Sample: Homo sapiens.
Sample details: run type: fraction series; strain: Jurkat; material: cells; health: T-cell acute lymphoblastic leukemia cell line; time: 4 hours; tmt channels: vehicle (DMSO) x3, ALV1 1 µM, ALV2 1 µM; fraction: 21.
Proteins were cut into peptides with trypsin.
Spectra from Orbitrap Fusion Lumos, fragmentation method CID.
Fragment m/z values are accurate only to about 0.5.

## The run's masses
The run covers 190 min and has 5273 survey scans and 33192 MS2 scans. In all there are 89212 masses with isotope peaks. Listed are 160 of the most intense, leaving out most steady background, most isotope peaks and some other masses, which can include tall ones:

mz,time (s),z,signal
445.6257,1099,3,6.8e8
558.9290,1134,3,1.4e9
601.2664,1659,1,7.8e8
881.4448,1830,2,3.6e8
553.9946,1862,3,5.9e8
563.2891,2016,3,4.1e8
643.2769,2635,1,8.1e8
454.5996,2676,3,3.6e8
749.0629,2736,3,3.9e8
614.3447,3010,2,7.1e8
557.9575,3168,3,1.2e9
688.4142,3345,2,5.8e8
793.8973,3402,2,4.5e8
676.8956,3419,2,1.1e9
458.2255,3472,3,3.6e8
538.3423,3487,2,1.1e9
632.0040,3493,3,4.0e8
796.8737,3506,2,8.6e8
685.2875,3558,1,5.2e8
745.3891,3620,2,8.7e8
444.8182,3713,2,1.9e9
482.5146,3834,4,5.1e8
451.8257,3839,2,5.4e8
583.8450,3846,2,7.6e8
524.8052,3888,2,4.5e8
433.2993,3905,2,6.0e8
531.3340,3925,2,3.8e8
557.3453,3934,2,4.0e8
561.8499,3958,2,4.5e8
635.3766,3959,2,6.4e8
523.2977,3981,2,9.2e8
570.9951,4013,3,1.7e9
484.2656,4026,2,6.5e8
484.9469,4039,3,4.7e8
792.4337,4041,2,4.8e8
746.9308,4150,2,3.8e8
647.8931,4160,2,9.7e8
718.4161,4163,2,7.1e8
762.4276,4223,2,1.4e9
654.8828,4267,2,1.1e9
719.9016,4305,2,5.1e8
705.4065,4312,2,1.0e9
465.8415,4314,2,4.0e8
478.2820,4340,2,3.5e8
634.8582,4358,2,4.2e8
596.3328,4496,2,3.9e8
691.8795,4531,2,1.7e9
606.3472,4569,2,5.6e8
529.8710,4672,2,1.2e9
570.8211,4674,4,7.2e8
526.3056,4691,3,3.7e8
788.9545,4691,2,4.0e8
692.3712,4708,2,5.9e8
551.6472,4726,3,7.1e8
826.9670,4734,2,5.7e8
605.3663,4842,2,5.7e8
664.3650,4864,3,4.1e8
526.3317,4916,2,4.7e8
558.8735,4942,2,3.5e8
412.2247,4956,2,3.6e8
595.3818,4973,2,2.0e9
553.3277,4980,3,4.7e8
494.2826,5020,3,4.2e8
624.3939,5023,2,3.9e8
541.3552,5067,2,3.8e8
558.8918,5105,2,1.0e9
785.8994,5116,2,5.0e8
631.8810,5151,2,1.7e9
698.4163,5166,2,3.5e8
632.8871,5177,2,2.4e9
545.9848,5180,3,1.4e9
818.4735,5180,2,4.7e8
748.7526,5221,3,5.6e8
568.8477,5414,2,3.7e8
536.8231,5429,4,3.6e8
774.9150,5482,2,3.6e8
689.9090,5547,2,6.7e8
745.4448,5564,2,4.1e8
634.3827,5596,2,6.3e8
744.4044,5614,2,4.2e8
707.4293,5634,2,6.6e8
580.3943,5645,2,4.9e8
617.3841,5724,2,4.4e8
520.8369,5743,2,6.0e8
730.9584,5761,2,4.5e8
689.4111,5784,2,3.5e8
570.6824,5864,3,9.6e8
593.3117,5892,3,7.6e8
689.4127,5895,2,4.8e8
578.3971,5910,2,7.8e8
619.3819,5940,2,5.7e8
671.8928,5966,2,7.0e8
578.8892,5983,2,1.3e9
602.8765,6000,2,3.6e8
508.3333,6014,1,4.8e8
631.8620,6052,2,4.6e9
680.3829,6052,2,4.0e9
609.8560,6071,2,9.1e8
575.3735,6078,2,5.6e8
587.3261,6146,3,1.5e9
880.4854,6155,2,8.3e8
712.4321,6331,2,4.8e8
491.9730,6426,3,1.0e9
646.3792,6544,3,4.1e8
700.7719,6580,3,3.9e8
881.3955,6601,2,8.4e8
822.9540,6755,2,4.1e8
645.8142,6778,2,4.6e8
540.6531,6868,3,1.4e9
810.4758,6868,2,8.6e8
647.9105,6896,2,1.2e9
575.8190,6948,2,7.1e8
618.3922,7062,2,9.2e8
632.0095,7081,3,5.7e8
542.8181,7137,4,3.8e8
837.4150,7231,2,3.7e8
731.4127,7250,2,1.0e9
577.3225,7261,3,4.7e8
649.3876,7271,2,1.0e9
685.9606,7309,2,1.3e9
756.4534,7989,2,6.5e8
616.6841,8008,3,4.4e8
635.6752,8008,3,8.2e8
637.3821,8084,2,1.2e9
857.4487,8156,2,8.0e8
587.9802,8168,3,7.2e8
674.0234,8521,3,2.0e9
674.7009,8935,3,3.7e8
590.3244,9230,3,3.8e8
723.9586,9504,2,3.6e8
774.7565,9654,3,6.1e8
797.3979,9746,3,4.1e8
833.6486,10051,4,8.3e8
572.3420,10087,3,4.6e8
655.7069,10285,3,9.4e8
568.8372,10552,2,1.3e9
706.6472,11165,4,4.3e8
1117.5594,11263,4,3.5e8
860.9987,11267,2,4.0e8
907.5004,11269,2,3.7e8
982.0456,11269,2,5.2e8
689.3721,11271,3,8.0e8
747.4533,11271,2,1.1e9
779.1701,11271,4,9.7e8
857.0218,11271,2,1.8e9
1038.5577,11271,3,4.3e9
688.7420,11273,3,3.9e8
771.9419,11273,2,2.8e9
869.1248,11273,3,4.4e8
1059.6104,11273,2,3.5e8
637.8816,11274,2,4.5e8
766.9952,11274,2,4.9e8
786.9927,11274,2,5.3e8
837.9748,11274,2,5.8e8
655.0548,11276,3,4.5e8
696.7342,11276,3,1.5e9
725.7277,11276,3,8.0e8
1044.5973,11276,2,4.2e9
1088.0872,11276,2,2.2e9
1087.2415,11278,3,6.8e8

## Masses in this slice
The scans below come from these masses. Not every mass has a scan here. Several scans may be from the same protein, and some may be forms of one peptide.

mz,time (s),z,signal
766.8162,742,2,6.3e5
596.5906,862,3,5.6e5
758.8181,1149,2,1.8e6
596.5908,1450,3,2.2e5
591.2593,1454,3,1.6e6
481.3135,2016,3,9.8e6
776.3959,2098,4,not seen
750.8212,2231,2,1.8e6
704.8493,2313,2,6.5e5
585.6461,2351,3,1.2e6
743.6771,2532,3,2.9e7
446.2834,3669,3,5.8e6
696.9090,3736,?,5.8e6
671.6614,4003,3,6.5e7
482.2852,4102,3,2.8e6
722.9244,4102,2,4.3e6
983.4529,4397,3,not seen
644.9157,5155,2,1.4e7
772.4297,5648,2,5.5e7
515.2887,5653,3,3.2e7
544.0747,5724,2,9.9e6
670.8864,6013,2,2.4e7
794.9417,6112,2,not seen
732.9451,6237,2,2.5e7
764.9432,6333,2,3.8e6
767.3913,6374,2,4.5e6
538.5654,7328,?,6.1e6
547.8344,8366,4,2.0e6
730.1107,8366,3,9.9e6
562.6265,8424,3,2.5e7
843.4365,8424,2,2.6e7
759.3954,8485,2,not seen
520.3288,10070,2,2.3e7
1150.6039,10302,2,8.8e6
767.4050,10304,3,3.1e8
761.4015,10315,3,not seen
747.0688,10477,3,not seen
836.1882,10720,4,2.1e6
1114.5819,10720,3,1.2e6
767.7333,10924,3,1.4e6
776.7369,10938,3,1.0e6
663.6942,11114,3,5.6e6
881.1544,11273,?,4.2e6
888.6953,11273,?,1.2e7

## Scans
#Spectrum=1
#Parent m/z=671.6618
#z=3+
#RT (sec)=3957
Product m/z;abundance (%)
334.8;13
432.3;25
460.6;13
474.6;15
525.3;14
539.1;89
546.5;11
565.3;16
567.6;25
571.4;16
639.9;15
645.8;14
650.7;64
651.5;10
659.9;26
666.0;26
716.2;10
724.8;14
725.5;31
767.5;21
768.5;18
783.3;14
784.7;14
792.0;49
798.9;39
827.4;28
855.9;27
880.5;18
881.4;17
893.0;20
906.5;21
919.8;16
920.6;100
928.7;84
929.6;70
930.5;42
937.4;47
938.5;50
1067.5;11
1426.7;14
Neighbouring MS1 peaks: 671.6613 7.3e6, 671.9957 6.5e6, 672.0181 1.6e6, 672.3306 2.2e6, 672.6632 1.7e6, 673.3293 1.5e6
Matched peaks:
| m/z | ion |
|---|---|
| 565.3 | y5 |
| 783.3 | y7 |
| 880.5 | y8 |
| 937.4 | y9 |
| 432.3 | b2 |
| 784.7 | b5 |
| 474.6 | b6 2+ |
| 539.1 | b7 2+ |
| 567.6 | b8 2+ |
| 724.8 | b11 2+ |
| 827.4 | b13 2+ |
| 855.9 | b14 2+ |
| 571.4 | b3-NH3 |
| 767.5 | b5-NH3 |
| 716.2 | b11-H2O 2+ |
| 666.0 | parent-H2O 3+ |
ID: [+229.1629]-SDRPVYEGPSMFGGER 99%
Source protein: YLP motif-containing protein 1 (YLPM1, P49750)

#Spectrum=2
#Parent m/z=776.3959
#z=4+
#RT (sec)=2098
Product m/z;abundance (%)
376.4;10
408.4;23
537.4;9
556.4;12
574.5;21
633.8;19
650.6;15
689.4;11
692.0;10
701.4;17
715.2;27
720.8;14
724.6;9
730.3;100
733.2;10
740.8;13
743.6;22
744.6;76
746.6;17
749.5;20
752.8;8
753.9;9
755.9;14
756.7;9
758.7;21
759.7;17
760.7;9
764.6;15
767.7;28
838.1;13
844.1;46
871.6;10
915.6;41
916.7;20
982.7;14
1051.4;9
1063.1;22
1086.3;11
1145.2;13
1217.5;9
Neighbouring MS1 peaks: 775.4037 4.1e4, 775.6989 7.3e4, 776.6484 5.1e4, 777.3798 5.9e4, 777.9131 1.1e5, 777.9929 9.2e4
Matched peaks:
| m/z | ion |
|---|---|
| 376.4 | y1 |
| 574.5 | y3 |
| 689.4 | y4 |
| 915.6 | y6 |
| 744.6 | y19 3+ |
| 408.4 | b3 2+ |
| 537.4 | b6 2+ |
| 982.7 | b15 2+ |
| 1051.4 | b16 2+ |
| 730.3 | b17 3+ |
| 844.1 | b20 3+ |
| 556.4 | y3-H2O |
| 650.6 | b8 2+ or y9 2+ |
| 916.7 | y6 isotope |
ID: [+229.1629]-IK[+229.1629]N[+0.9840]GSNPETTTSGGC[+57.0215]HSPEDTPK[+229.1629] 80%; or [+229.1629]-IK[+229.1629]NGSN[+0.9840]PETTTSGGC[+57.0215]HSPEDTPK[+229.1629] 10%
The fragments leave the site open.
Source protein: Golgin subfamily A member 2 (GOLGA2, Q08379)

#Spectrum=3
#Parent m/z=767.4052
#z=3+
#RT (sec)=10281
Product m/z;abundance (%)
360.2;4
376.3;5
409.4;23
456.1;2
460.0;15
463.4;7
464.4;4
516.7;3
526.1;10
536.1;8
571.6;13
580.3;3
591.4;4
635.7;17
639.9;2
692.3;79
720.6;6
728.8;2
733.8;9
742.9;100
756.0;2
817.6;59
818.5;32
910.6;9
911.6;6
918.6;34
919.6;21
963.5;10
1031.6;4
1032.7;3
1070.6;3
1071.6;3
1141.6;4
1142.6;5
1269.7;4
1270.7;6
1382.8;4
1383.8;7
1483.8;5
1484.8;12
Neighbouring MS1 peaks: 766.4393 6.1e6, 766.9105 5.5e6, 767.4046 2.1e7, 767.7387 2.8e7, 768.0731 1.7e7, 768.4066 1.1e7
Matched peaks:
| m/z | ion |
|---|---|
| 376.3 | y1 |
| 463.4 | y2 |
| 591.4 | y3 |
| 817.6 | y5 |
| 409.4 | y5 2+ |
| 918.6 | y6 |
| 460.0 | y6 2+ |
| 1031.6 | y7 |
| 580.3 | y8 2+ |
| 910.6 | b6 |
| 1070.6 | b7 |
| 1141.6 | b8 |
| 1269.7 | b9 |
| 635.7 | b9 2+ |
| 1382.8 | b10 |
| 692.3 | b10 2+ |
| 1483.8 | b11 |
| 742.9 | b11 2+ |
| 1142.6 | y8-NH3 |
| 571.6 | b8 2+ or y8-H2O 2+ |
| 733.8 | b11-H2O 2+ or b11-NH3 2+ |
| 818.5 | y5 isotope |
| 911.6 | b6 isotope |
| 1032.7 | y7 isotope |
ID: [+229.1629]-LTDFGFC[+57.0215]AQITPEQSK[+229.1629] 99%
Source protein: Serine/threonine-protein kinase PAK 2 (PAK2, Q13177) (or a close relative)

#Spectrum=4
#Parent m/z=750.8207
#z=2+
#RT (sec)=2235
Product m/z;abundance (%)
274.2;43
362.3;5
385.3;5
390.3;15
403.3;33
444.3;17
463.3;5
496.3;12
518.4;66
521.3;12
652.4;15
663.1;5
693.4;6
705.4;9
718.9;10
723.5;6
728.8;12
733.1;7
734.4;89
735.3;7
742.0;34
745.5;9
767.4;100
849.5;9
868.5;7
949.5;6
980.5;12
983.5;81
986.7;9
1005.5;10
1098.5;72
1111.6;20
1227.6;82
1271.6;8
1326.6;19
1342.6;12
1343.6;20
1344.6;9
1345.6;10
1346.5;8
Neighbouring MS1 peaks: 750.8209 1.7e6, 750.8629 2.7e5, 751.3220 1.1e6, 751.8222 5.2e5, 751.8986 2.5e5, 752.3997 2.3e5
Matched peaks:
| m/z | ion |
|---|---|
| 274.2 | y2 |
| 403.3 | y3 |
| 518.4 | y4 |
| 734.4 | y6 |
| 849.5 | y7 |
| 980.5 | y8 |
| 1111.6 | y9 |
| 390.3 | b1 |
| 521.3 | b2 |
| 652.4 | b3 |
| 767.4 | b4 |
| 868.5 | b5 |
| 983.5 | b6 |
| 1098.5 | b7 |
| 1227.6 | b8 |
| 1326.6 | b9 |
| 385.3 | y3-H2O |
| 362.3 | a1 |
| 742.0 | parent-H2O 2+ |
| 735.3 | y6 isotope |
ID: [+229.1629]-C[+57.0215]MMDTDDEVR 99%
Source protein: Coatomer subunit gamma-2 (COPG2, Q9UBF2)

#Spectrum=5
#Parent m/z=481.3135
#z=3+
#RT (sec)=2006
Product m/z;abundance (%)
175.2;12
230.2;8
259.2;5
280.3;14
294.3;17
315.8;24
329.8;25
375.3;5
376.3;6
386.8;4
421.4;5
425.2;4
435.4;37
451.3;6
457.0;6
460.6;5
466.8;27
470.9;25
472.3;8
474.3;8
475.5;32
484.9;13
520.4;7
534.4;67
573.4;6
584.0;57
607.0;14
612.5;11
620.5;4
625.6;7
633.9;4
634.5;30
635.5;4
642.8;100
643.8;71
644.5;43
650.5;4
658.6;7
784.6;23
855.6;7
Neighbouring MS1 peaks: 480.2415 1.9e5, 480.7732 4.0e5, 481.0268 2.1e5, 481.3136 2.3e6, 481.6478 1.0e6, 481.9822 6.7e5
Matched peaks:
| m/z | ion |
|---|---|
| 175.2 | y1 |
| 375.3 | y3 |
| 474.3 | y4 |
| 573.4 | y5 |
| 784.6 | y7 |
| 855.6 | y8 |
| 294.3 | b1 2+ |
| 658.6 | b2 |
| 329.8 | b2 2+ |
| 435.4 | b4 2+ |
| 484.9 | b5 2+ |
| 534.4 | b6 2+ |
| 584.0 | b7 2+ |
| 634.5 | b8 2+ |
| 259.2 | y2-NH3 |
| 625.6 | b8-H2O 2+ |
| 475.5 | parent-H2O 3+ |
ID: [+229.1629]-K[+229.1629]APNVVVTR 99%
Source protein: Rho GDP-dissociation inhibitor 2 (ARHGDIB, P52566)

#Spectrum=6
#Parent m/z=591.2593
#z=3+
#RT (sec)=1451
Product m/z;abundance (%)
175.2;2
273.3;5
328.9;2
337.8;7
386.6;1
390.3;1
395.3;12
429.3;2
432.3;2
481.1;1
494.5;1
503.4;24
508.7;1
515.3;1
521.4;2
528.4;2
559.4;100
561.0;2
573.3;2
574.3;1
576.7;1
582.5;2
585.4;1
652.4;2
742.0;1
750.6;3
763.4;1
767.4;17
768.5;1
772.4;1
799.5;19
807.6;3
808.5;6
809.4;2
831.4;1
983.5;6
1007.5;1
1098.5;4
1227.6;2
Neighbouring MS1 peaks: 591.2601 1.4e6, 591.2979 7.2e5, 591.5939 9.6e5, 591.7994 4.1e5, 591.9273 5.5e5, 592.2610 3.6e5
Relative to scan 4, the neutral mass is about 271.13 Da heavier. Shared peaks include that scan's b2, b3, b4, b6, b7 and b8.
Matched peaks:
| m/z | ion |
|---|---|
| 337.8 | y5 2+ |
| 395.3 | y6 2+ |
| 521.4 | b2 |
| 652.4 | b3 |
| 767.4 | b4 |
| 983.5 | b6 |
| 1098.5 | b7 |
| 1227.6 | b8 |
| 799.5 | b11 2+ |
| 503.4 | y8 2+ or b2-H2O |
| 768.5 | b4 isotope |
ID: [+229.1629]-C[+57.0215]MMDTDDEVRDR 99%
Source protein: Coatomer subunit gamma-2 (COPG2, Q9UBF2)

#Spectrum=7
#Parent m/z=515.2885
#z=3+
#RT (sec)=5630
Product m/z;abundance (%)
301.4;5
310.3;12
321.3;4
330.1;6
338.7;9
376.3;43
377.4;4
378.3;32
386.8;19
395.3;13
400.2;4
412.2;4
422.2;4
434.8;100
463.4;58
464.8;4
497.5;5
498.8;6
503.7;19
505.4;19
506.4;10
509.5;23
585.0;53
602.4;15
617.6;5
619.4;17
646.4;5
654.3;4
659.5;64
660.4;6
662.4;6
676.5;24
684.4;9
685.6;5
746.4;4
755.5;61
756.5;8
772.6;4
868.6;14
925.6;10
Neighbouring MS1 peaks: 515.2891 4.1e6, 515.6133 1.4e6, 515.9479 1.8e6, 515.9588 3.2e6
Matched peaks:
| m/z | ion |
|---|---|
| 376.3 | y1 |
| 505.4 | y2 |
| 619.4 | y3 |
| 310.3 | y3 2+ |
| 676.5 | y4 |
| 338.7 | y4 2+ |
| 395.3 | y5 2+ |
| 684.4 | b4 |
| 755.5 | b5 |
| 378.3 | b5 2+ |
| 868.6 | b6 |
| 434.8 | b6 2+ |
| 925.6 | b7 |
| 463.4 | b7 2+ |
| 585.0 | b9 2+ |
| 602.4 | y3-NH3 |
| 659.5 | y4-NH3 |
| 772.6 | y5-NH3 |
| 509.5 | parent-H2O 3+ |
| 377.4 | y1 isotope |
| 660.4 | y4-NH3 isotope |
| 756.5 | b5 isotope |
ID: [+229.1629]-SGYFALGNEK[+229.1629] 99%
Source protein: U3 small nucleolar RNA-associated protein 18 homolog (UTP18, Q9Y5J1)

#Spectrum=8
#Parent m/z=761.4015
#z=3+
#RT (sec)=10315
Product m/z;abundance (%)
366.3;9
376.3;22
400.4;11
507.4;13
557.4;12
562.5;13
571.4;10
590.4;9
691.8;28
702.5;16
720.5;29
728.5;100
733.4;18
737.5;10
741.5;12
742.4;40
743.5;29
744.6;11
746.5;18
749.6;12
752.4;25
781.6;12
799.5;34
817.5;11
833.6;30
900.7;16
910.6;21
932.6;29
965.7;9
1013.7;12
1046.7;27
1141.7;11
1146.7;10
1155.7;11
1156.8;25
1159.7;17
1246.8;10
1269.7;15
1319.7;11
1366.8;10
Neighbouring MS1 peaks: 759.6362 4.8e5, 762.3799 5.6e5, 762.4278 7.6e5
Matched peaks: none
ID: unidentified

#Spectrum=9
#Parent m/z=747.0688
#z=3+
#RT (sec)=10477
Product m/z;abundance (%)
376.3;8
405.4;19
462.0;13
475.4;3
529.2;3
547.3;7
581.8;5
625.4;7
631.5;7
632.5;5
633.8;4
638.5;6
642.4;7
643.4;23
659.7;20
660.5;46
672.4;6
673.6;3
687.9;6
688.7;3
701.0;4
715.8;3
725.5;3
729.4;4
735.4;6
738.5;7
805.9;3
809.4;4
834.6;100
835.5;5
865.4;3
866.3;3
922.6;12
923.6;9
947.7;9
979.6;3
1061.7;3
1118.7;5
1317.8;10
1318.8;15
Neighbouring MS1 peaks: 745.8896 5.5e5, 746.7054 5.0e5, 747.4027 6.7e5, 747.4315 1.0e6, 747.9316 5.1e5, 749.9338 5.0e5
Matched peaks:
| m/z | ion |
|---|---|
| 638.5 | y5 |
| 865.4 | y7 |
| 1317.8 | y11 |
| 659.7 | y11 2+ |
| 672.4 | b4 |
| 809.4 | b5 |
| 405.4 | b5 2+ |
| 922.6 | b6 |
| 462.0 | b6 2+ |
| 631.5 | b9 2+ |
| 687.9 | b10 2+ |
| 673.6 | b4 isotope |
ID: [+229.1629]-DPTEHIPEIILNNFTTR 99%
Source protein: Ribosome production factor 1 (RPF1, Q9H9Y2)

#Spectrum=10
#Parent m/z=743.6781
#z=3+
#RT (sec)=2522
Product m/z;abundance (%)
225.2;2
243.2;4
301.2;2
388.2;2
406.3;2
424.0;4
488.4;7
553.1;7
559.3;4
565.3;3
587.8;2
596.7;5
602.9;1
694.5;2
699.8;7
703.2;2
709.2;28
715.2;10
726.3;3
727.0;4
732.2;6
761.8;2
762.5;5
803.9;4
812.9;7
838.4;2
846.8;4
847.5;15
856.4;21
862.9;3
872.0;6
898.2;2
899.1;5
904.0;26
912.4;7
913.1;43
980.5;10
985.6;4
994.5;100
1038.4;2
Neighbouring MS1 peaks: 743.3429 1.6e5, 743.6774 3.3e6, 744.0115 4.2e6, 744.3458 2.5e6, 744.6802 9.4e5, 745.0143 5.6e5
Matched peaks:
| m/z | ion |
|---|---|
| 243.2 | y2 |
| 406.3 | y3 |
| 488.4 | b2 |
| 424.0 | b5 2+ |
| 912.4 | b14 2+ |
| 225.2 | y2-H2O |
| 388.2 | y3-H2O |
ID: [+229.1629]-EESRDEESPYATSLYHS 99%
Source protein: LysM and putative peptidoglycan-binding domain-containing protein 2 (LYSMD2, Q8IV50)

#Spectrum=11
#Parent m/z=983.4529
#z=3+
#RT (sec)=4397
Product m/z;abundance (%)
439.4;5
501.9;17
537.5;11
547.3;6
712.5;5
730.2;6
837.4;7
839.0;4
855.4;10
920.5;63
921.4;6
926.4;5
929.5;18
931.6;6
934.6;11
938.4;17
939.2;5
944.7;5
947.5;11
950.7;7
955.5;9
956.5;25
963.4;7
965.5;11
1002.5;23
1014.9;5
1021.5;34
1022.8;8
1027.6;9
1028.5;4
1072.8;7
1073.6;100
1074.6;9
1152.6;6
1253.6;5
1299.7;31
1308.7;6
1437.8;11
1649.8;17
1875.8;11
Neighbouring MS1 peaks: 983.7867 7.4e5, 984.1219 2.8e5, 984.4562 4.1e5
Matched peaks:
| m/z | ion |
|---|---|
| 920.5 | y7 |
| 1021.5 | y8 |
| 1152.6 | y9 |
| 1253.6 | y10 |
| 1437.8 | y12 |
| 1649.8 | y14 |
| 1875.8 | y16 |
| 547.3 | b3 |
| 931.6 | b6 |
| 1002.5 | b7 |
| 501.9 | b7 2+ |
| 1073.6 | b8 |
| 537.5 | b8 2+ |
| 1299.7 | b10 |
| 1014.9 | b17 2+ |
| 929.5 | y16-H2O 2+ |
| 955.5 | b16-H2O 2+ |
| 921.4 | y7 isotope |
| 1074.6 | b8 isotope |
ID: [+229.1629]-STEQQQAAPEPDPSTMTPQEQQQY 90%
Source protein: YLP motif-containing protein 1 (YLPM1, P49750)

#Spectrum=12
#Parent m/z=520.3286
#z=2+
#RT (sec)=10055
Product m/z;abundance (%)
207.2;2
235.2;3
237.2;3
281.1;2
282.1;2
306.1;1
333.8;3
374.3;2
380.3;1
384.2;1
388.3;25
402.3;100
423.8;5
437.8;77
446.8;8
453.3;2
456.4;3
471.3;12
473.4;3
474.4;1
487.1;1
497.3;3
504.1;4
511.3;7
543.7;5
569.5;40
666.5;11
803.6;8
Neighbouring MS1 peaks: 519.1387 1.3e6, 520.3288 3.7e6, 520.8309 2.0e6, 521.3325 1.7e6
Matched peaks:
| m/z | ion |
|---|---|
| 237.2 | y2 |
| 374.3 | y3 |
| 471.3 | y4 |
| 456.4 | b2 |
| 569.5 | b3 |
| 666.5 | b4 |
| 803.6 | b5 |
| 402.3 | b5 2+ |
| 437.8 | b6 2+ |
| 453.3 | y4-H2O |
| 511.3 | parent-H2O 2+ |
ID: [+229.1629]-LLLPHAF 99%
Source protein: Proline-rich protein PRCC (PRCC, Q92733)

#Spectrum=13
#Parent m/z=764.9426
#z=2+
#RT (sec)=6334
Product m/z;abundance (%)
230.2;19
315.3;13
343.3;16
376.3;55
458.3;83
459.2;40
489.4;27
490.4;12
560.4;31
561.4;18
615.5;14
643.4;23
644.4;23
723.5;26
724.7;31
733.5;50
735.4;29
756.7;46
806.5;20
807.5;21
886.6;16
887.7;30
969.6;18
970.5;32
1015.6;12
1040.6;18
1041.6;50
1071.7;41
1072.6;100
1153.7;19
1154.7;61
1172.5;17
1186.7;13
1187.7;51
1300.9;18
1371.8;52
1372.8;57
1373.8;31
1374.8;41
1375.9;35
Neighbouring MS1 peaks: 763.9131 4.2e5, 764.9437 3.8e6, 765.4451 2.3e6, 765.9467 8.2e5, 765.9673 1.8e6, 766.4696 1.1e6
Matched peaks:
| m/z | ion |
|---|---|
| 376.3 | y1 |
| 489.4 | y2 |
| 560.4 | y3 |
| 723.5 | y4 |
| 886.6 | y5 |
| 1071.7 | y7 |
| 1186.7 | y8 |
| 343.3 | b1 |
| 458.3 | b2 |
| 643.4 | b4 |
| 806.5 | b5 |
| 969.6 | b6 |
| 1040.6 | b7 |
| 1153.7 | b8 |
| 315.3 | a1 |
| 615.5 | a4 |
| 490.4 | y2 isotope |
ID: [+229.1629]-LDGQYYAIK[+229.1629] 99%
Source protein: Eukaryotic translation initiation factor 2-alpha kinase 1 (EIF2AK1, Q9BQI3)

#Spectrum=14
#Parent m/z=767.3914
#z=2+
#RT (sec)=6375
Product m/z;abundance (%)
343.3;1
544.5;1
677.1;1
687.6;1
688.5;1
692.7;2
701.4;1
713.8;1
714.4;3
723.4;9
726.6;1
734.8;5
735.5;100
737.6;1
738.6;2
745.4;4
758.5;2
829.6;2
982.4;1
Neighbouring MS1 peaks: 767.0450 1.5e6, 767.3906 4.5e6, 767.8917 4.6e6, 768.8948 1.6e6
Matched peaks: none
ID: [+229.1629]-SQFAYC[+57.0215]M[+15.9949]LIR 60%
Source protein: Coatomer subunit gamma-2 (COPG2, Q9UBF2), if the peptide is right

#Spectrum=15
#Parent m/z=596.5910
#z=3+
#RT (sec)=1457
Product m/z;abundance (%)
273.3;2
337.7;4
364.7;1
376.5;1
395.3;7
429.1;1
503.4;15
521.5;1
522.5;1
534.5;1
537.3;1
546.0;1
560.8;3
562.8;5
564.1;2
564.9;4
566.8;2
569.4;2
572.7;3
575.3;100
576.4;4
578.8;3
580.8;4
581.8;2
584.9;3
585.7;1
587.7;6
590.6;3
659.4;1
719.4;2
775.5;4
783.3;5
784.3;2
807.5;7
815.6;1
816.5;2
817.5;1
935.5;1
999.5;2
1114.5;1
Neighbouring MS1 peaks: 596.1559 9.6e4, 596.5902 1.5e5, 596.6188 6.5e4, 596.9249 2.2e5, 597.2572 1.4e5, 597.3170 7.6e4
Against scan 6, this peptide measures about 16.00 Da heavier. The peaks in common include that scan's y5 2+ and y6 2+. Shifted by that mass, divided by the ion's charge: that scan's b4 to 783.3, b11 2+ to 807.5.
Matched peaks:
| m/z | ion |
|---|---|
| 337.7 | y5 2+ |
| 395.3 | y6 2+ |
| 503.4 | y8 2+ |
| 560.8 | y9 2+ |
| 783.3 | b4 |
| 807.5 | b11 2+ |
| 590.6 | parent-H2O 3+ |
| 784.3 | b4 isotope |
ID: [+229.1629]-C[+57.0215]M[+15.9949]MDTDDEVRDR 65%; or [+229.1629]-C[+57.0215]MM[+15.9949]DTDDEVRDR 35%
The fragments leave the site open.
Source protein: Coatomer subunit gamma-2 (COPG2, Q9UBF2)

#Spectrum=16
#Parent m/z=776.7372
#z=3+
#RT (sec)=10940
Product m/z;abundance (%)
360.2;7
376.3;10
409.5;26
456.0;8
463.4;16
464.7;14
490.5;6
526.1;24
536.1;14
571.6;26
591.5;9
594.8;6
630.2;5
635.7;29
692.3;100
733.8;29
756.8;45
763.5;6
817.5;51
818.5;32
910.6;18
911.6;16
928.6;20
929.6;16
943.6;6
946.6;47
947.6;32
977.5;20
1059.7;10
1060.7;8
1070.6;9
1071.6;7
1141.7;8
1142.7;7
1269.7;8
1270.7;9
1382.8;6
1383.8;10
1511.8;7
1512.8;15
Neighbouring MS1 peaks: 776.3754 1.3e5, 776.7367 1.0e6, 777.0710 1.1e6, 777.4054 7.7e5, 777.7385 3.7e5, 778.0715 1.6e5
Compared with scan 3, the neutral mass is about 28.00 Da heavier. Shared peaks include that scan's b9 2+, b10, b10 2+, y1, y2, y3, y5 and y5 2+. Shifted by that mass, divided by the ion's charge: that scan's b11 to 1511.8, b11 2+ to 756.8, y6 to 946.6, y7 to 1059.7, y8 2+ to 594.8.
Matched peaks:
| m/z | ion |
|---|---|
| 376.3 | y1 |
| 463.4 | y2 |
| 591.5 | y3 |
| 817.5 | y5 |
| 409.5 | y5 2+ |
| 946.6 | y6 |
| 1059.7 | y7 |
| 594.8 | y8 2+ |
| 630.2 | y9 2+ |
| 763.5 | b5 |
| 910.6 | b6 |
| 456.0 | b6 2+ |
| 1070.6 | b7 |
| 536.1 | b7 2+ |
| 1141.7 | b8 |
| 571.6 | b8 2+ |
| 1269.7 | b9 |
| 635.7 | b9 2+ |
| 1382.8 | b10 |
| 692.3 | b10 2+ |
| 1511.8 | b11 |
| 756.8 | b11 2+ |
| 928.6 | y6-H2O |
| 818.5 | y5 isotope |
| 947.6 | y6 isotope |
| 1060.7 | y7 isotope |
| 1071.6 | b7 isotope |
ID: [+229.1629]-LTDFGFC[+57.0215]AQIT[+27.9949]PEQSK[+229.1629] 90%
Source protein: Serine/threonine-protein kinase PAK 2 (PAK2, Q13177) (or a close relative)

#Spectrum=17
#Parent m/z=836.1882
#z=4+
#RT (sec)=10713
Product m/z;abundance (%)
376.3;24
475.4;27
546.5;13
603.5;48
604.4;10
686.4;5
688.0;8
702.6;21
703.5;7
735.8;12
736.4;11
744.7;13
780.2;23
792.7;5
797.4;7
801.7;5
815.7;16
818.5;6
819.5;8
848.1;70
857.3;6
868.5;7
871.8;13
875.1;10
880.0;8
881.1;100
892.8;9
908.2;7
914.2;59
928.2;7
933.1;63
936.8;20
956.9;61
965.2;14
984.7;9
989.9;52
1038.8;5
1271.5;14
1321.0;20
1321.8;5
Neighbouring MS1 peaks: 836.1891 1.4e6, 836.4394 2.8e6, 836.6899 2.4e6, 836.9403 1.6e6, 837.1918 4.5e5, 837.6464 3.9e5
Matched peaks:
| m/z | ion |
|---|---|
| 376.3 | y1 |
| 475.4 | y2 |
| 546.5 | y3 |
| 603.5 | y4 |
| 702.6 | y5 |
| 801.7 | y6 |
| 792.7 | y13 2+ |
| 857.3 | y14 2+ |
| 892.8 | y15 2+ |
| 984.7 | y17 2+ |
| 688.0 | b12 2+ |
| 744.7 | b13 2+ |
| 780.2 | b14 2+ |
| 815.7 | b15 2+ |
| 880.0 | b16 2+ |
| 936.8 | b17 2+ |
| 965.2 | b18 2+ |
| 1038.8 | b19 2+ |
| 1271.5 | b23 2+ |
| 1321.0 | b24 2+ |
| 604.4 | y4 isotope |
| 703.5 | y5 isotope |
ID: [+229.1629]-LEASDGGLDSAELAAELGM[+15.9949]EHQAVVGAVK[+229.1629] 90%
Source protein: Phenylalanine--tRNA ligase alpha subunit (FARSA, Q9Y285)

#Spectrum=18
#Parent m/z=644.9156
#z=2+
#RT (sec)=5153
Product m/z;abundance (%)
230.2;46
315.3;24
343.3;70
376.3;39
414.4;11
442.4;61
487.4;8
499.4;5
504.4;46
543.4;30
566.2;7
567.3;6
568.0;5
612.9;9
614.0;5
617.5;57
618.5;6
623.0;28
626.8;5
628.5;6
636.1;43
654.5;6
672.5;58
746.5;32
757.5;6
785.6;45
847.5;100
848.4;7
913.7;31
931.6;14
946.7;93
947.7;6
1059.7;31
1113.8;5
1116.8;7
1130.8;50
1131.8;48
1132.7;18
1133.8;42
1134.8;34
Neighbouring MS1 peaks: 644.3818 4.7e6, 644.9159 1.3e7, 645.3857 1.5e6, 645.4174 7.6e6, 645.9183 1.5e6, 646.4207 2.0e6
Matched peaks:
| m/z | ion |
|---|---|
| 376.3 | y1 |
| 504.4 | y2 |
| 617.5 | y3 |
| 746.5 | y4 |
| 847.5 | y5 |
| 946.7 | y6 |
| 343.3 | b1 |
| 442.4 | b2 |
| 543.4 | b3 |
| 672.5 | b4 |
| 785.6 | b5 |
| 913.7 | b6 |
| 487.4 | y2-NH3 |
| 654.5 | b4-H2O |
| 315.3 | a1 |
| 414.4 | a2 |
| 757.5 | a5 |
| 636.1 | parent-H2O 2+ |
| 618.5 | y3 isotope |
| 848.4 | y5 isotope |
| 947.7 | y6 isotope |
ID: [+229.1629]-LVTEIQK[+229.1629] 99%
Source protein: Probable ATP-dependent RNA helicase DDX10 (DDX10, Q13206)

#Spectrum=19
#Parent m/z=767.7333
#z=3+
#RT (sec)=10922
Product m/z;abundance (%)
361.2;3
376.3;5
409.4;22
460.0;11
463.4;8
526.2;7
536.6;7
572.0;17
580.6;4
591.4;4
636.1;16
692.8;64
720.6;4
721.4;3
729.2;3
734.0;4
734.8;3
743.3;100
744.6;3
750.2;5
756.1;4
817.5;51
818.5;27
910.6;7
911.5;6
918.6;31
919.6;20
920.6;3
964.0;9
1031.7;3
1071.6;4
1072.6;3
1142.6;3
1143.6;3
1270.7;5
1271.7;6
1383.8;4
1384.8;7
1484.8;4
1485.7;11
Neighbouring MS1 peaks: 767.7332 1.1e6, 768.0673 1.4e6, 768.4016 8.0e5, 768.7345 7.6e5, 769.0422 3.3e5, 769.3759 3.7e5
Matched peaks: none
ID: none found

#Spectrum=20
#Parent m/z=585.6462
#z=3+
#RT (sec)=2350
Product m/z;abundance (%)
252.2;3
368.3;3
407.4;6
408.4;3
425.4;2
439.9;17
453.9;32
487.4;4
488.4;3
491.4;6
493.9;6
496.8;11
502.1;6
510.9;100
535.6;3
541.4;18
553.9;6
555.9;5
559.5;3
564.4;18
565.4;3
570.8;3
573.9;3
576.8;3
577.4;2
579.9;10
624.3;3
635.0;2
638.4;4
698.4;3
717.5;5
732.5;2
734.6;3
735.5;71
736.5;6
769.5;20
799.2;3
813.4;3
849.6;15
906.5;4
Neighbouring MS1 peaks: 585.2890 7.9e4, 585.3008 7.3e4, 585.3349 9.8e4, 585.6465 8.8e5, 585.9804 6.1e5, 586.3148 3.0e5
Matched peaks:
| m/z | ion |
|---|---|
| 491.4 | y2 |
| 638.4 | y3 |
| 735.5 | y4 |
| 368.3 | y4 2+ |
| 849.6 | y5 |
| 425.4 | y5 2+ |
| 493.9 | y6 2+ |
| 635.0 | y10 2+ |
| 487.4 | b2 |
| 698.4 | b5 |
| 769.5 | b6 |
| 906.5 | b7 |
| 453.9 | b7 2+ |
| 510.9 | b8 2+ |
| 559.5 | b9 2+ |
| 541.4 | b11 3+ |
| 717.5 | y4-H2O |
| 579.9 | parent-H2O 3+ |
| 736.5 | y4 isotope |
ID: [+229.1629]-EQPGGAHNPFK[+229.1629]D 99%
Source protein: N-acetylglucosamine-1-phosphodiester alpha-N-acetylglucosaminidase (NAGPA, Q9UK23)

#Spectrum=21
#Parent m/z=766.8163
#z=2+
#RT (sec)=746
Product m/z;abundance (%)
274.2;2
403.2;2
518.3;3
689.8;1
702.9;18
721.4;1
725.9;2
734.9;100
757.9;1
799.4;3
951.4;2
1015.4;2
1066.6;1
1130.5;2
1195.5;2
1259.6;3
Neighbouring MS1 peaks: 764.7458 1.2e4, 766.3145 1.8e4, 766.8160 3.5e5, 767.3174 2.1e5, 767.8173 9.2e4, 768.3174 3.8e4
Relative to scan 4, the neutral mass is about 31.99 Da heavier. Recurring here: that scan's y2, y3 and y4. Shifted by that mass: that scan's b4 to 799.4, b6 to 1015.4, b7 to 1130.5, b8 to 1259.6.
Matched peaks:
| m/z | ion |
|---|---|
| 274.2 | y2 |
| 403.2 | y3 |
| 518.3 | y4 |
| 799.4 | b4 |
| 1015.4 | b6 |
| 1130.5 | b7 |
| 1259.6 | b8 |
ID: [+229.1629]-C[+57.0215]M[+15.9949]M[+15.9949]DTDDEVR 90%
Source protein: Coatomer subunit gamma-2 (COPG2, Q9UBF2)

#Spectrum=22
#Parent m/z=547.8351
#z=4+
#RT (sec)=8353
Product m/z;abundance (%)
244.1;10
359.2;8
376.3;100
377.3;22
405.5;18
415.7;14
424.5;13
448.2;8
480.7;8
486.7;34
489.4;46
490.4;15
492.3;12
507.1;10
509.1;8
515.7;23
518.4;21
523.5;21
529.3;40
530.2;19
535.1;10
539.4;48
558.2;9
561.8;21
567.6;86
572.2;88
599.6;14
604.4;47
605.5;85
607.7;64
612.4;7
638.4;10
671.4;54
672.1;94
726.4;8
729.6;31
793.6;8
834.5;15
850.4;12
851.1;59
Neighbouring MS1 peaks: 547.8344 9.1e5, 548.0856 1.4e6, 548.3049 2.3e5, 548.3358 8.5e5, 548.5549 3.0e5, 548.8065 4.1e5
Matched peaks:
| m/z | ion |
|---|---|
| 376.3 | y1 |
| 489.4 | y2 |
| 604.4 | y3 |
| 424.5 | y5 2+ |
| 572.2 | b6 2+ |
| 607.7 | b7 2+ |
| 671.4 | b8 2+ |
| 850.4 | b11 2+ |
| 377.3 | y1 isotope |
| 490.4 | y2 isotope |
ID: [+229.1629]-K[+229.1629]LESILAQDQDLK[+229.1629] 99%
Source protein: Probable ATP-dependent RNA helicase DDX10 (DDX10, Q13206)

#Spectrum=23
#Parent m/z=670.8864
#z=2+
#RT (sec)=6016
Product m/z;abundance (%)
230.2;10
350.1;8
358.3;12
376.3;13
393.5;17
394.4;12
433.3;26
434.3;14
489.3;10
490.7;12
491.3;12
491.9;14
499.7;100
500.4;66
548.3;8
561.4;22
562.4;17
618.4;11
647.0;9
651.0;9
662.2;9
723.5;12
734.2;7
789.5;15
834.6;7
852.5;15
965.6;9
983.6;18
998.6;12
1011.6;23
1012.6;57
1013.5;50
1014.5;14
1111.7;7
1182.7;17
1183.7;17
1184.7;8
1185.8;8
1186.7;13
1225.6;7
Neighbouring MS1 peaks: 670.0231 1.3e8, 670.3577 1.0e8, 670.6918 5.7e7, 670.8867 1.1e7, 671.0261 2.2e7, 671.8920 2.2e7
Matched peaks:
| m/z | ion |
|---|---|
| 376.3 | y1 |
| 723.5 | y4 |
| 852.5 | y5 |
| 983.6 | y6 |
| 358.3 | b1 |
| 618.4 | b3 |
| 489.3 | b2 or y2 |
| 965.6 | b6 or y6-H2O |
| 662.2 | parent-H2O 2+ |
ID: [+229.1629]-QMESFLK[+229.1629] 50%; or [+229.1629]-QMSFLEK[+229.1629] 35%
More than one sequence is compatible with the scan.
Source protein: Kinesin-like protein KIF22 (KIF22, Q14807), if the peptide is right

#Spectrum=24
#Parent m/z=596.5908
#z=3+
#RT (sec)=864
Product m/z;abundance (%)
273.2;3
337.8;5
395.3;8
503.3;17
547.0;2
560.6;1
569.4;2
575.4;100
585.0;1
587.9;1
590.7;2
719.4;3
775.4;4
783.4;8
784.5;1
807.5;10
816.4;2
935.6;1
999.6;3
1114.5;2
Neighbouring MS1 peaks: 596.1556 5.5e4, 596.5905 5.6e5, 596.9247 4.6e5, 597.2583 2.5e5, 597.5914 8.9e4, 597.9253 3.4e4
Compared with scan 6, the neutral mass is about 15.99 Da heavier. Shared peaks include scan 6's y5 2+ and y6 2+. Moved by the same mass, divided by the ion's charge: scan 6's b4 to 783.4, b6 to 999.6, b7 to 1114.5, b11 2+ to 807.5.
Matched peaks:
| m/z | ion |
|---|---|
| 337.8 | y5 2+ |
| 395.3 | y6 2+ |
| 503.3 | y8 2+ |
| 783.4 | b4 |
| 999.6 | b6 |
| 1114.5 | b7 |
| 807.5 | b11 2+ |
| 590.7 | parent-H2O 3+ |
| 784.5 | b4 isotope |
ID: [+229.1629]-C[+57.0215]M[+15.9949]MDTDDEVRDR 55%; or [+229.1629]-C[+57.0215]MM[+15.9949]DTDDEVRDR 40%
The fragments leave the site open.
Source protein: Coatomer subunit gamma-2 (COPG2, Q9UBF2)

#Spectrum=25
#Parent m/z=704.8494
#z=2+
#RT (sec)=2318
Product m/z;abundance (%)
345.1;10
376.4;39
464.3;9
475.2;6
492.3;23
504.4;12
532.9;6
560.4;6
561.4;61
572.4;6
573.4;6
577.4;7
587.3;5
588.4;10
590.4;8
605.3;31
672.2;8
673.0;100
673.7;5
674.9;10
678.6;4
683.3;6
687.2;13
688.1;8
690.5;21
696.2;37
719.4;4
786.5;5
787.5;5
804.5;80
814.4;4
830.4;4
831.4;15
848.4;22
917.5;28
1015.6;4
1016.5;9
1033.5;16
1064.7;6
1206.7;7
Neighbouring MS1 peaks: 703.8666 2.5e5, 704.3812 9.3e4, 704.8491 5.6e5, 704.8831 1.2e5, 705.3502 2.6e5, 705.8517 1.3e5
Matched peaks:
| m/z | ion |
|---|---|
| 376.4 | y1 |
| 504.4 | y2 |
| 561.4 | y3 |
| 690.5 | y4 |
| 804.5 | y5 |
| 917.5 | y6 |
| 1064.7 | y7 |
| 532.9 | y7 2+ |
| 590.4 | y8 2+ |
| 345.1 | b3 |
| 492.3 | b4 |
| 605.3 | b5 |
| 719.4 | b6 |
| 848.4 | b7 |
| 1033.5 | b9 |
| 786.5 | y5-H2O |
| 475.2 | b4-NH3 |
| 587.3 | b5-H2O |
| 588.4 | b5-NH3 |
| 830.4 | b7-H2O |
| 831.4 | b7-NH3 |
| 1015.6 | b9-H2O |
| 1016.5 | b9-NH3 |
| 464.3 | a4 |
| 577.4 | a5 |
| 696.2 | parent-H2O 2+ |
ID: DNDFINEGQK[+229.1629] 85%; or DNDFLNEGQK[+229.1629] 10%
Mass alone cannot separate the I and L versions.
Source protein: Phosphatidylinositol 5-phosphate 4-kinase type-2 alpha (PIP4K2A, P48426) (or a close relative)

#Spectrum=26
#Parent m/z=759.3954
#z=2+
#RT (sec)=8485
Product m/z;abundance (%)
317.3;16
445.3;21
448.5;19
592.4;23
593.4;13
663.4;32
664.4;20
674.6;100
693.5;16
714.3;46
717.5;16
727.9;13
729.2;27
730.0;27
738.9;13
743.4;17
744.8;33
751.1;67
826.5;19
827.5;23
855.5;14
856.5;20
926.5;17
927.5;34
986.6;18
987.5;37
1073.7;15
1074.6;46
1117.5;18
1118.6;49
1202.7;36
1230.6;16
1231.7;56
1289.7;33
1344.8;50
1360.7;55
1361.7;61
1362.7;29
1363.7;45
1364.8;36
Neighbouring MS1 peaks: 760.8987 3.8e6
Matched peaks:
| m/z | ion |
|---|---|
| 855.5 | y6 |
| 926.5 | y7 |
| 1073.7 | y8 |
| 317.3 | b1 |
| 445.3 | b2 |
| 592.4 | b3 |
| 663.4 | b4 |
| 826.5 | b5 |
| 986.6 | b6 |
| 1117.5 | b7 |
| 1230.6 | b8 |
ID: [+229.1629]-SQFAYC[+57.0215]MLIR 99%
Source protein: Coatomer subunit gamma-2 (COPG2, Q9UBF2)

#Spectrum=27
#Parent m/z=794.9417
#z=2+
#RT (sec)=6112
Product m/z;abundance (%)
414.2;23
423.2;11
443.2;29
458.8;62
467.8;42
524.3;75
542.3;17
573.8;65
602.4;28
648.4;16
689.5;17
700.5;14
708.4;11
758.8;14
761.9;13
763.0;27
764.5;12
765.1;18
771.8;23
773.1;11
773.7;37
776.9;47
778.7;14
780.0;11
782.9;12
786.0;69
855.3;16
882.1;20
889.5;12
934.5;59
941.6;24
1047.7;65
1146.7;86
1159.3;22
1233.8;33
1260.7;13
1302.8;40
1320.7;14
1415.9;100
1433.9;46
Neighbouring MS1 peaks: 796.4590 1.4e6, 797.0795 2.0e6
Matched peaks:
| m/z | ion |
|---|---|
| 443.2 | y4 |
| 542.3 | y5 |
| 1260.7 | y13 |
| 602.4 | b4 |
| 689.5 | b5 |
| 934.5 | b8 |
| 1047.7 | b9 |
| 1146.7 | b10 |
| 1233.8 | b11 |
| 1320.7 | b12 |
| 1433.9 | b13 |
| 524.3 | y5-H2O |
| 708.4 | y7-H2O |
| 1302.8 | b12-H2O |
| 1415.9 | b13-H2O |
| 786.0 | parent-H2O 2+ |
ID: [+229.1629]-VSSVSSSALVSSLH 99%
Source protein: Coatomer subunit gamma-2 (COPG2, Q9UBF2)

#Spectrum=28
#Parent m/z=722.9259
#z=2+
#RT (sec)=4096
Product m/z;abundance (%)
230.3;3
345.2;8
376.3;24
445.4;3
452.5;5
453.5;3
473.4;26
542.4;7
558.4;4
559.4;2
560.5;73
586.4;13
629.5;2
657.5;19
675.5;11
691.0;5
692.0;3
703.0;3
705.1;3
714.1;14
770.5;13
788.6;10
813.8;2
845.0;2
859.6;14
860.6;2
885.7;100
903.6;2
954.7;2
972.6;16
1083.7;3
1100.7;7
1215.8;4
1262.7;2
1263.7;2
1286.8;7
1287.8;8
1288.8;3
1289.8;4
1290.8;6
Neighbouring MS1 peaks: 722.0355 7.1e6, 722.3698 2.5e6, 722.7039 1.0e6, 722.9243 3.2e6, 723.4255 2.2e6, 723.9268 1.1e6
Matched peaks:
| m/z | ion |
|---|---|
| 376.3 | y1 |
| 560.5 | y3 |
| 675.5 | y4 |
| 788.6 | y5 |
| 859.6 | y6 |
| 1100.7 | y8 |
| 345.2 | b1 |
| 586.4 | b3 |
| 657.5 | b4 |
| 770.5 | b5 |
| 885.7 | b6 |
| 542.4 | y3-H2O |
| 1083.7 | y8-NH3 |
| 445.4 | a2 |
| 558.4 | a3 |
| 629.5 | a4 |
| 473.4 | y2 or b2 |
| 972.6 | b7 or y7 |
| 714.1 | parent-H2O 2+ |
| 860.6 | y6 isotope |
ID: [+229.1629]-DQLALDSPK[+229.1629] 99%
Source protein: Large ribosomal subunit protein eL18 (RPL18, Q07020)

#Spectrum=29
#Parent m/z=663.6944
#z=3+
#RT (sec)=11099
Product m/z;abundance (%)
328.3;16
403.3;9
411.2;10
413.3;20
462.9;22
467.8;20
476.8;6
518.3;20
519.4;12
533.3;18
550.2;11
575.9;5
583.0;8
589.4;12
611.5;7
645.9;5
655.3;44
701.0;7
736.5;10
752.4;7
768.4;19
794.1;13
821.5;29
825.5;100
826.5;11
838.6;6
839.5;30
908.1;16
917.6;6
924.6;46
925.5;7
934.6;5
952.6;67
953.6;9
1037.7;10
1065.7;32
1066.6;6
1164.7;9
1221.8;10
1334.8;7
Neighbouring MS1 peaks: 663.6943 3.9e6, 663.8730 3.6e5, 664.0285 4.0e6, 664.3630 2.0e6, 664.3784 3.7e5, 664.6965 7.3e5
Matched peaks:
| m/z | ion |
|---|---|
| 403.3 | y3 |
| 518.3 | y4 |
| 655.3 | y5 |
| 328.3 | y5 2+ |
| 768.4 | y6 |
| 825.5 | y7 |
| 413.3 | y7 2+ |
| 924.6 | y8 |
| 462.9 | y8 2+ |
| 1037.7 | y9 |
| 575.9 | y10 2+ |
| 701.0 | y12 2+ |
| 589.4 | b3 |
| 752.4 | b4 |
| 839.5 | b5 |
| 952.6 | b6 |
| 476.8 | b6 2+ |
| 1065.7 | b7 |
| 533.3 | b7 2+ |
| 1164.7 | b8 |
| 583.0 | b8 2+ |
| 1221.8 | b9 |
| 611.5 | b9 2+ |
| 1334.8 | b10 |
| 736.5 | b11 2+ |
| 794.1 | b12 2+ |
| 908.1 | b14 2+ |
| 821.5 | b5-H2O |
| 934.6 | b6-H2O |
| 826.5 | y7 isotope |
| 925.5 | y8 isotope |
| 953.6 | b6 isotope |
| 1066.6 | b7 isotope |
ID: [+229.1629]-LMDYSLLVGIHDVER 99%
Source protein: Phosphatidylinositol 5-phosphate 4-kinase type-2 alpha (PIP4K2A, P48426)

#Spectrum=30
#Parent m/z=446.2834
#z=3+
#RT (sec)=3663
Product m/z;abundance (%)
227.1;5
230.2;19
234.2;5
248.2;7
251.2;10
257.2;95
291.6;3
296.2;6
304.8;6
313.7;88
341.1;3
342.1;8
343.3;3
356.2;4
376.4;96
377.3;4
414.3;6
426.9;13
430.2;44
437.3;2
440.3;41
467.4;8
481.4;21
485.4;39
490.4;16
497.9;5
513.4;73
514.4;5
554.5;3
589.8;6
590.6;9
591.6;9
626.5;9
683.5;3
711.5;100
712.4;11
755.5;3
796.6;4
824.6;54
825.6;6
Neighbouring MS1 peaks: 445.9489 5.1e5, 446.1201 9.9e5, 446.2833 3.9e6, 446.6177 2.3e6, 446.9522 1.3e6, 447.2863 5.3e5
Matched peaks:
| m/z | ion |
|---|---|
| 376.4 | y1 |
| 513.4 | y2 |
| 257.2 | y2 2+ |
| 626.5 | y3 |
| 313.7 | y3 2+ |
| 755.5 | y4 |
| 426.9 | y5 2+ |
| 497.9 | y7 2+ |
| 414.3 | b2 |
| 485.4 | b3 |
| 291.6 | b4 2+ |
| 711.5 | b5 |
| 356.2 | b5 2+ |
| 824.6 | b6 |
| 481.4 | b7 2+ |
| 467.4 | b3-H2O |
| 440.3 | parent-H2O 3+ |
| 377.3 | y1 isotope |
| 514.4 | y2 isotope |
| 712.4 | b5 isotope |
| 825.6 | b6 isotope |
ID: [+229.1629]-IAAPELHK[+229.1629] 99%
Source protein: Proline-rich protein PRCC (PRCC, Q92733)

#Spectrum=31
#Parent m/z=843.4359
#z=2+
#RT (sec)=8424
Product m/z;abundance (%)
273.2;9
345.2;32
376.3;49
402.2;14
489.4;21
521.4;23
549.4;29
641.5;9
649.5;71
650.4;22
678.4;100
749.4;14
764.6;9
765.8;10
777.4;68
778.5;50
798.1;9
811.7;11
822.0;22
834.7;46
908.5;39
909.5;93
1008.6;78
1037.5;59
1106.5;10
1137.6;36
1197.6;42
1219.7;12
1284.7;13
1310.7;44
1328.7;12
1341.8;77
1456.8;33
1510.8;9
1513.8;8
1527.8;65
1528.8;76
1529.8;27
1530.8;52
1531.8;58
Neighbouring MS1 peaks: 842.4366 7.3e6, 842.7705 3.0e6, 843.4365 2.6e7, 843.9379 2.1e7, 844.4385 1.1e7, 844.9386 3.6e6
Matched peaks:
| m/z | ion |
|---|---|
| 376.3 | y1 |
| 489.4 | y2 |
| 649.5 | y3 |
| 778.5 | y4 |
| 909.5 | y5 |
| 1008.6 | y6 |
| 1137.6 | y7 |
| 1284.7 | y8 |
| 1341.8 | y9 |
| 345.2 | b1 |
| 402.2 | b2 |
| 549.4 | b3 |
| 678.4 | b4 |
| 777.4 | b5 |
| 908.5 | b6 |
| 1037.5 | b7 |
| 1197.6 | b8 |
| 1310.7 | b9 |
| 521.4 | a3 |
| 749.4 | a5 |
| 834.7 | parent-H2O 2+ |
ID: [+229.1629]-DGFEVMEC[+57.0215]IK[+229.1629] 99%
Source protein: WD repeat-containing protein 70 (WDR70, Q9NW82)

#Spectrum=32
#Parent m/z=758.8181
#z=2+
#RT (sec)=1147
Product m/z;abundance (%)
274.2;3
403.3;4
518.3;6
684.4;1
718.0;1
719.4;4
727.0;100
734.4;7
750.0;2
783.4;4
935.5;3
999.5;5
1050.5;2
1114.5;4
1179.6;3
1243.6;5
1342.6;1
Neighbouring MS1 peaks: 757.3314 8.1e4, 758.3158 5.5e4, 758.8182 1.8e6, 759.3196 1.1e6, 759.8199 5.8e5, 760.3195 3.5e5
Compared with scan 21, this peptide measures about 16.00 Da lighter. The peaks in common include that scan's y2, y3 and y4. Shifted by that mass: scan 21's b4 to 783.4, b6 to 999.5, b7 to 1114.5, b8 to 1243.6.
Matched peaks:
| m/z | ion |
|---|---|
| 274.2 | y2 |
| 403.3 | y3 |
| 518.3 | y4 |
| 734.4 | y6 |
| 783.4 | b4 |
| 999.5 | b6 |
| 1114.5 | b7 |
| 1243.6 | b8 |
| 1342.6 | b9 |
| 750.0 | parent-H2O 2+ |
ID: [+229.1629]-C[+57.0215]M[+15.9949]MDTDDEVR 55%; or [+229.1629]-C[+57.0215]MM[+15.9949]DTDDEVR 45%
The fragments leave the site open.
Source protein: Coatomer subunit gamma-2 (COPG2, Q9UBF2)

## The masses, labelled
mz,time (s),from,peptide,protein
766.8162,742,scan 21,[+229.1629]-C[+57.0215]M[+15.9949]M[+15.9949]DTDDEVR,COPG2
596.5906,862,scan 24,[+229.1629]-C[+57.0215]M[+15.9949]MDTDDEVRDR (site uncertain),COPG2
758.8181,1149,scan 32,[+229.1629]-C[+57.0215]M[+15.9949]MDTDDEVR (site uncertain),COPG2
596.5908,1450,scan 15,[+229.1629]-C[+57.0215]M[+15.9949]MDTDDEVRDR (site uncertain),COPG2
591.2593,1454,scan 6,[+229.1629]-C[+57.0215]MMDTDDEVRDR,COPG2
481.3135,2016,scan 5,[+229.1629]-K[+229.1629]APNVVVTR,ARHGDIB
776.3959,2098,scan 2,[+229.1629]-IK[+229.1629]N[+0.9840]GSNPETTTSGGC[+57.0215]HSPEDTPK[+229.1629] (site uncertain),GOLGA2
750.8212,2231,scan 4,[+229.1629]-C[+57.0215]MMDTDDEVR,COPG2
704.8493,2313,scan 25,DNDFINEGQK[+229.1629],PIP4K2A (or a close relative)
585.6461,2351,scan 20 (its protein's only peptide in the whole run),[+229.1629]-EQPGGAHNPFK[+229.1629]D,NAGPA (rests on one peptide)
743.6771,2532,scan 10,[+229.1629]-EESRDEESPYATSLYHS,LYSMD2
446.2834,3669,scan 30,[+229.1629]-IAAPELHK[+229.1629],PRCC
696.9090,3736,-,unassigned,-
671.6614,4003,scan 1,[+229.1629]-SDRPVYEGPSMFGGER,YLPM1
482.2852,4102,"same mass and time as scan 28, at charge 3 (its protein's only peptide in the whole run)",[+229.1629]-DQLALDSPK[+229.1629],RPL18 (rests on one peptide)
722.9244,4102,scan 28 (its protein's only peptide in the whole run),[+229.1629]-DQLALDSPK[+229.1629],RPL18 (rests on one peptide)
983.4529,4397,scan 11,[+229.1629]-STEQQQAAPEPDPSTMTPQEQQQY,YLPM1
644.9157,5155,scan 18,[+229.1629]-LVTEIQK[+229.1629],DDX10
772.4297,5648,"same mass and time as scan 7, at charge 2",[+229.1629]-SGYFALGNEK[+229.1629],UTP18
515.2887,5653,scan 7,[+229.1629]-SGYFALGNEK[+229.1629],UTP18
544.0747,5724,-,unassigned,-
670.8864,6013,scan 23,[+229.1629]-QMESFLK[+229.1629] (uncertain),"KIF22, if the peptide is right"
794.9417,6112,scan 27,[+229.1629]-VSSVSSSALVSSLH,COPG2
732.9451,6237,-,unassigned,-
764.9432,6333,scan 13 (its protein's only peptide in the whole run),[+229.1629]-LDGQYYAIK[+229.1629],EIF2AK1 (rests on one peptide)
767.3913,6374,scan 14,[+229.1629]-SQFAYC[+57.0215]M[+15.9949]LIR (uncertain),"COPG2, if the peptide is right"
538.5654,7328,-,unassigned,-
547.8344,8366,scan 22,[+229.1629]-K[+229.1629]LESILAQDQDLK[+229.1629],DDX10
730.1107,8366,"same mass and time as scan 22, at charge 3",[+229.1629]-K[+229.1629]LESILAQDQDLK[+229.1629],DDX10
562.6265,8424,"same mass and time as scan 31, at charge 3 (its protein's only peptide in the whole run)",[+229.1629]-DGFEVMEC[+57.0215]IK[+229.1629],WDR70 (rests on one peptide)
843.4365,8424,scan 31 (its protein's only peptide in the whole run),[+229.1629]-DGFEVMEC[+57.0215]IK[+229.1629],WDR70 (rests on one peptide)
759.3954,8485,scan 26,[+229.1629]-SQFAYC[+57.0215]MLIR,COPG2
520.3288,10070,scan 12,[+229.1629]-LLLPHAF,PRCC
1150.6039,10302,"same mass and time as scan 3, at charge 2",[+229.1629]-LTDFGFC[+57.0215]AQITPEQSK[+229.1629],PAK2 (or a close relative)
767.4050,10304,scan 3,[+229.1629]-LTDFGFC[+57.0215]AQITPEQSK[+229.1629],PAK2 (or a close relative)
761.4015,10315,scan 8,unassigned,-
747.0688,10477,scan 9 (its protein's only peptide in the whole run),[+229.1629]-DPTEHIPEIILNNFTTR,RPF1 (rests on one peptide)
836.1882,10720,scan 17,[+229.1629]-LEASDGGLDSAELAAELGM[+15.9949]EHQAVVGAVK[+229.1629],FARSA
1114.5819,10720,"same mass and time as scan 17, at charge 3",[+229.1629]-LEASDGGLDSAELAAELGM[+15.9949]EHQAVVGAVK[+229.1629],FARSA
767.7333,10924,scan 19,unassigned,-
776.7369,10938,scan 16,[+229.1629]-LTDFGFC[+57.0215]AQIT[+27.9949]PEQSK[+229.1629],PAK2 (or a close relative)
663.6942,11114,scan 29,[+229.1629]-LMDYSLLVGIHDVER,PIP4K2A
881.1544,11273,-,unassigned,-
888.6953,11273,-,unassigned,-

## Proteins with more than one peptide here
- Scans 1 and 11: 2 peptides of YLP motif-containing protein 1 (YLPM1, P49750). These scans cover residues 273-296 and 1770-1785 of its 2146 residues.
- Scans 4, 6, 15, 21, 24, 26, 27 and 32: 4 peptides of Coatomer subunit gamma-2 (COPG2, Q9UBF2). These scans cover residues 152-165, 225-234 and 516-527 of its 871 residues. Scan 14 may belong here too.
- Scans 12 and 30: 2 peptides of Proline-rich protein PRCC (PRCC, Q92733). These scans cover residues 147-154 and 198-204 of its 491 residues.
- Scans 18 and 22: 2 peptides of Probable ATP-dependent RNA helicase DDX10 (DDX10, Q13206). These scans cover residues 91-97 and 453-465 of its 875 residues.
- Scans 25 and 29: 2 peptides of Phosphatidylinositol 5-phosphate 4-kinase type-2 alpha (PIP4K2A, P48426). These scans cover residues 235-244 and 271-285 of its 406 residues. 1 of the peptides could also come from a close relative.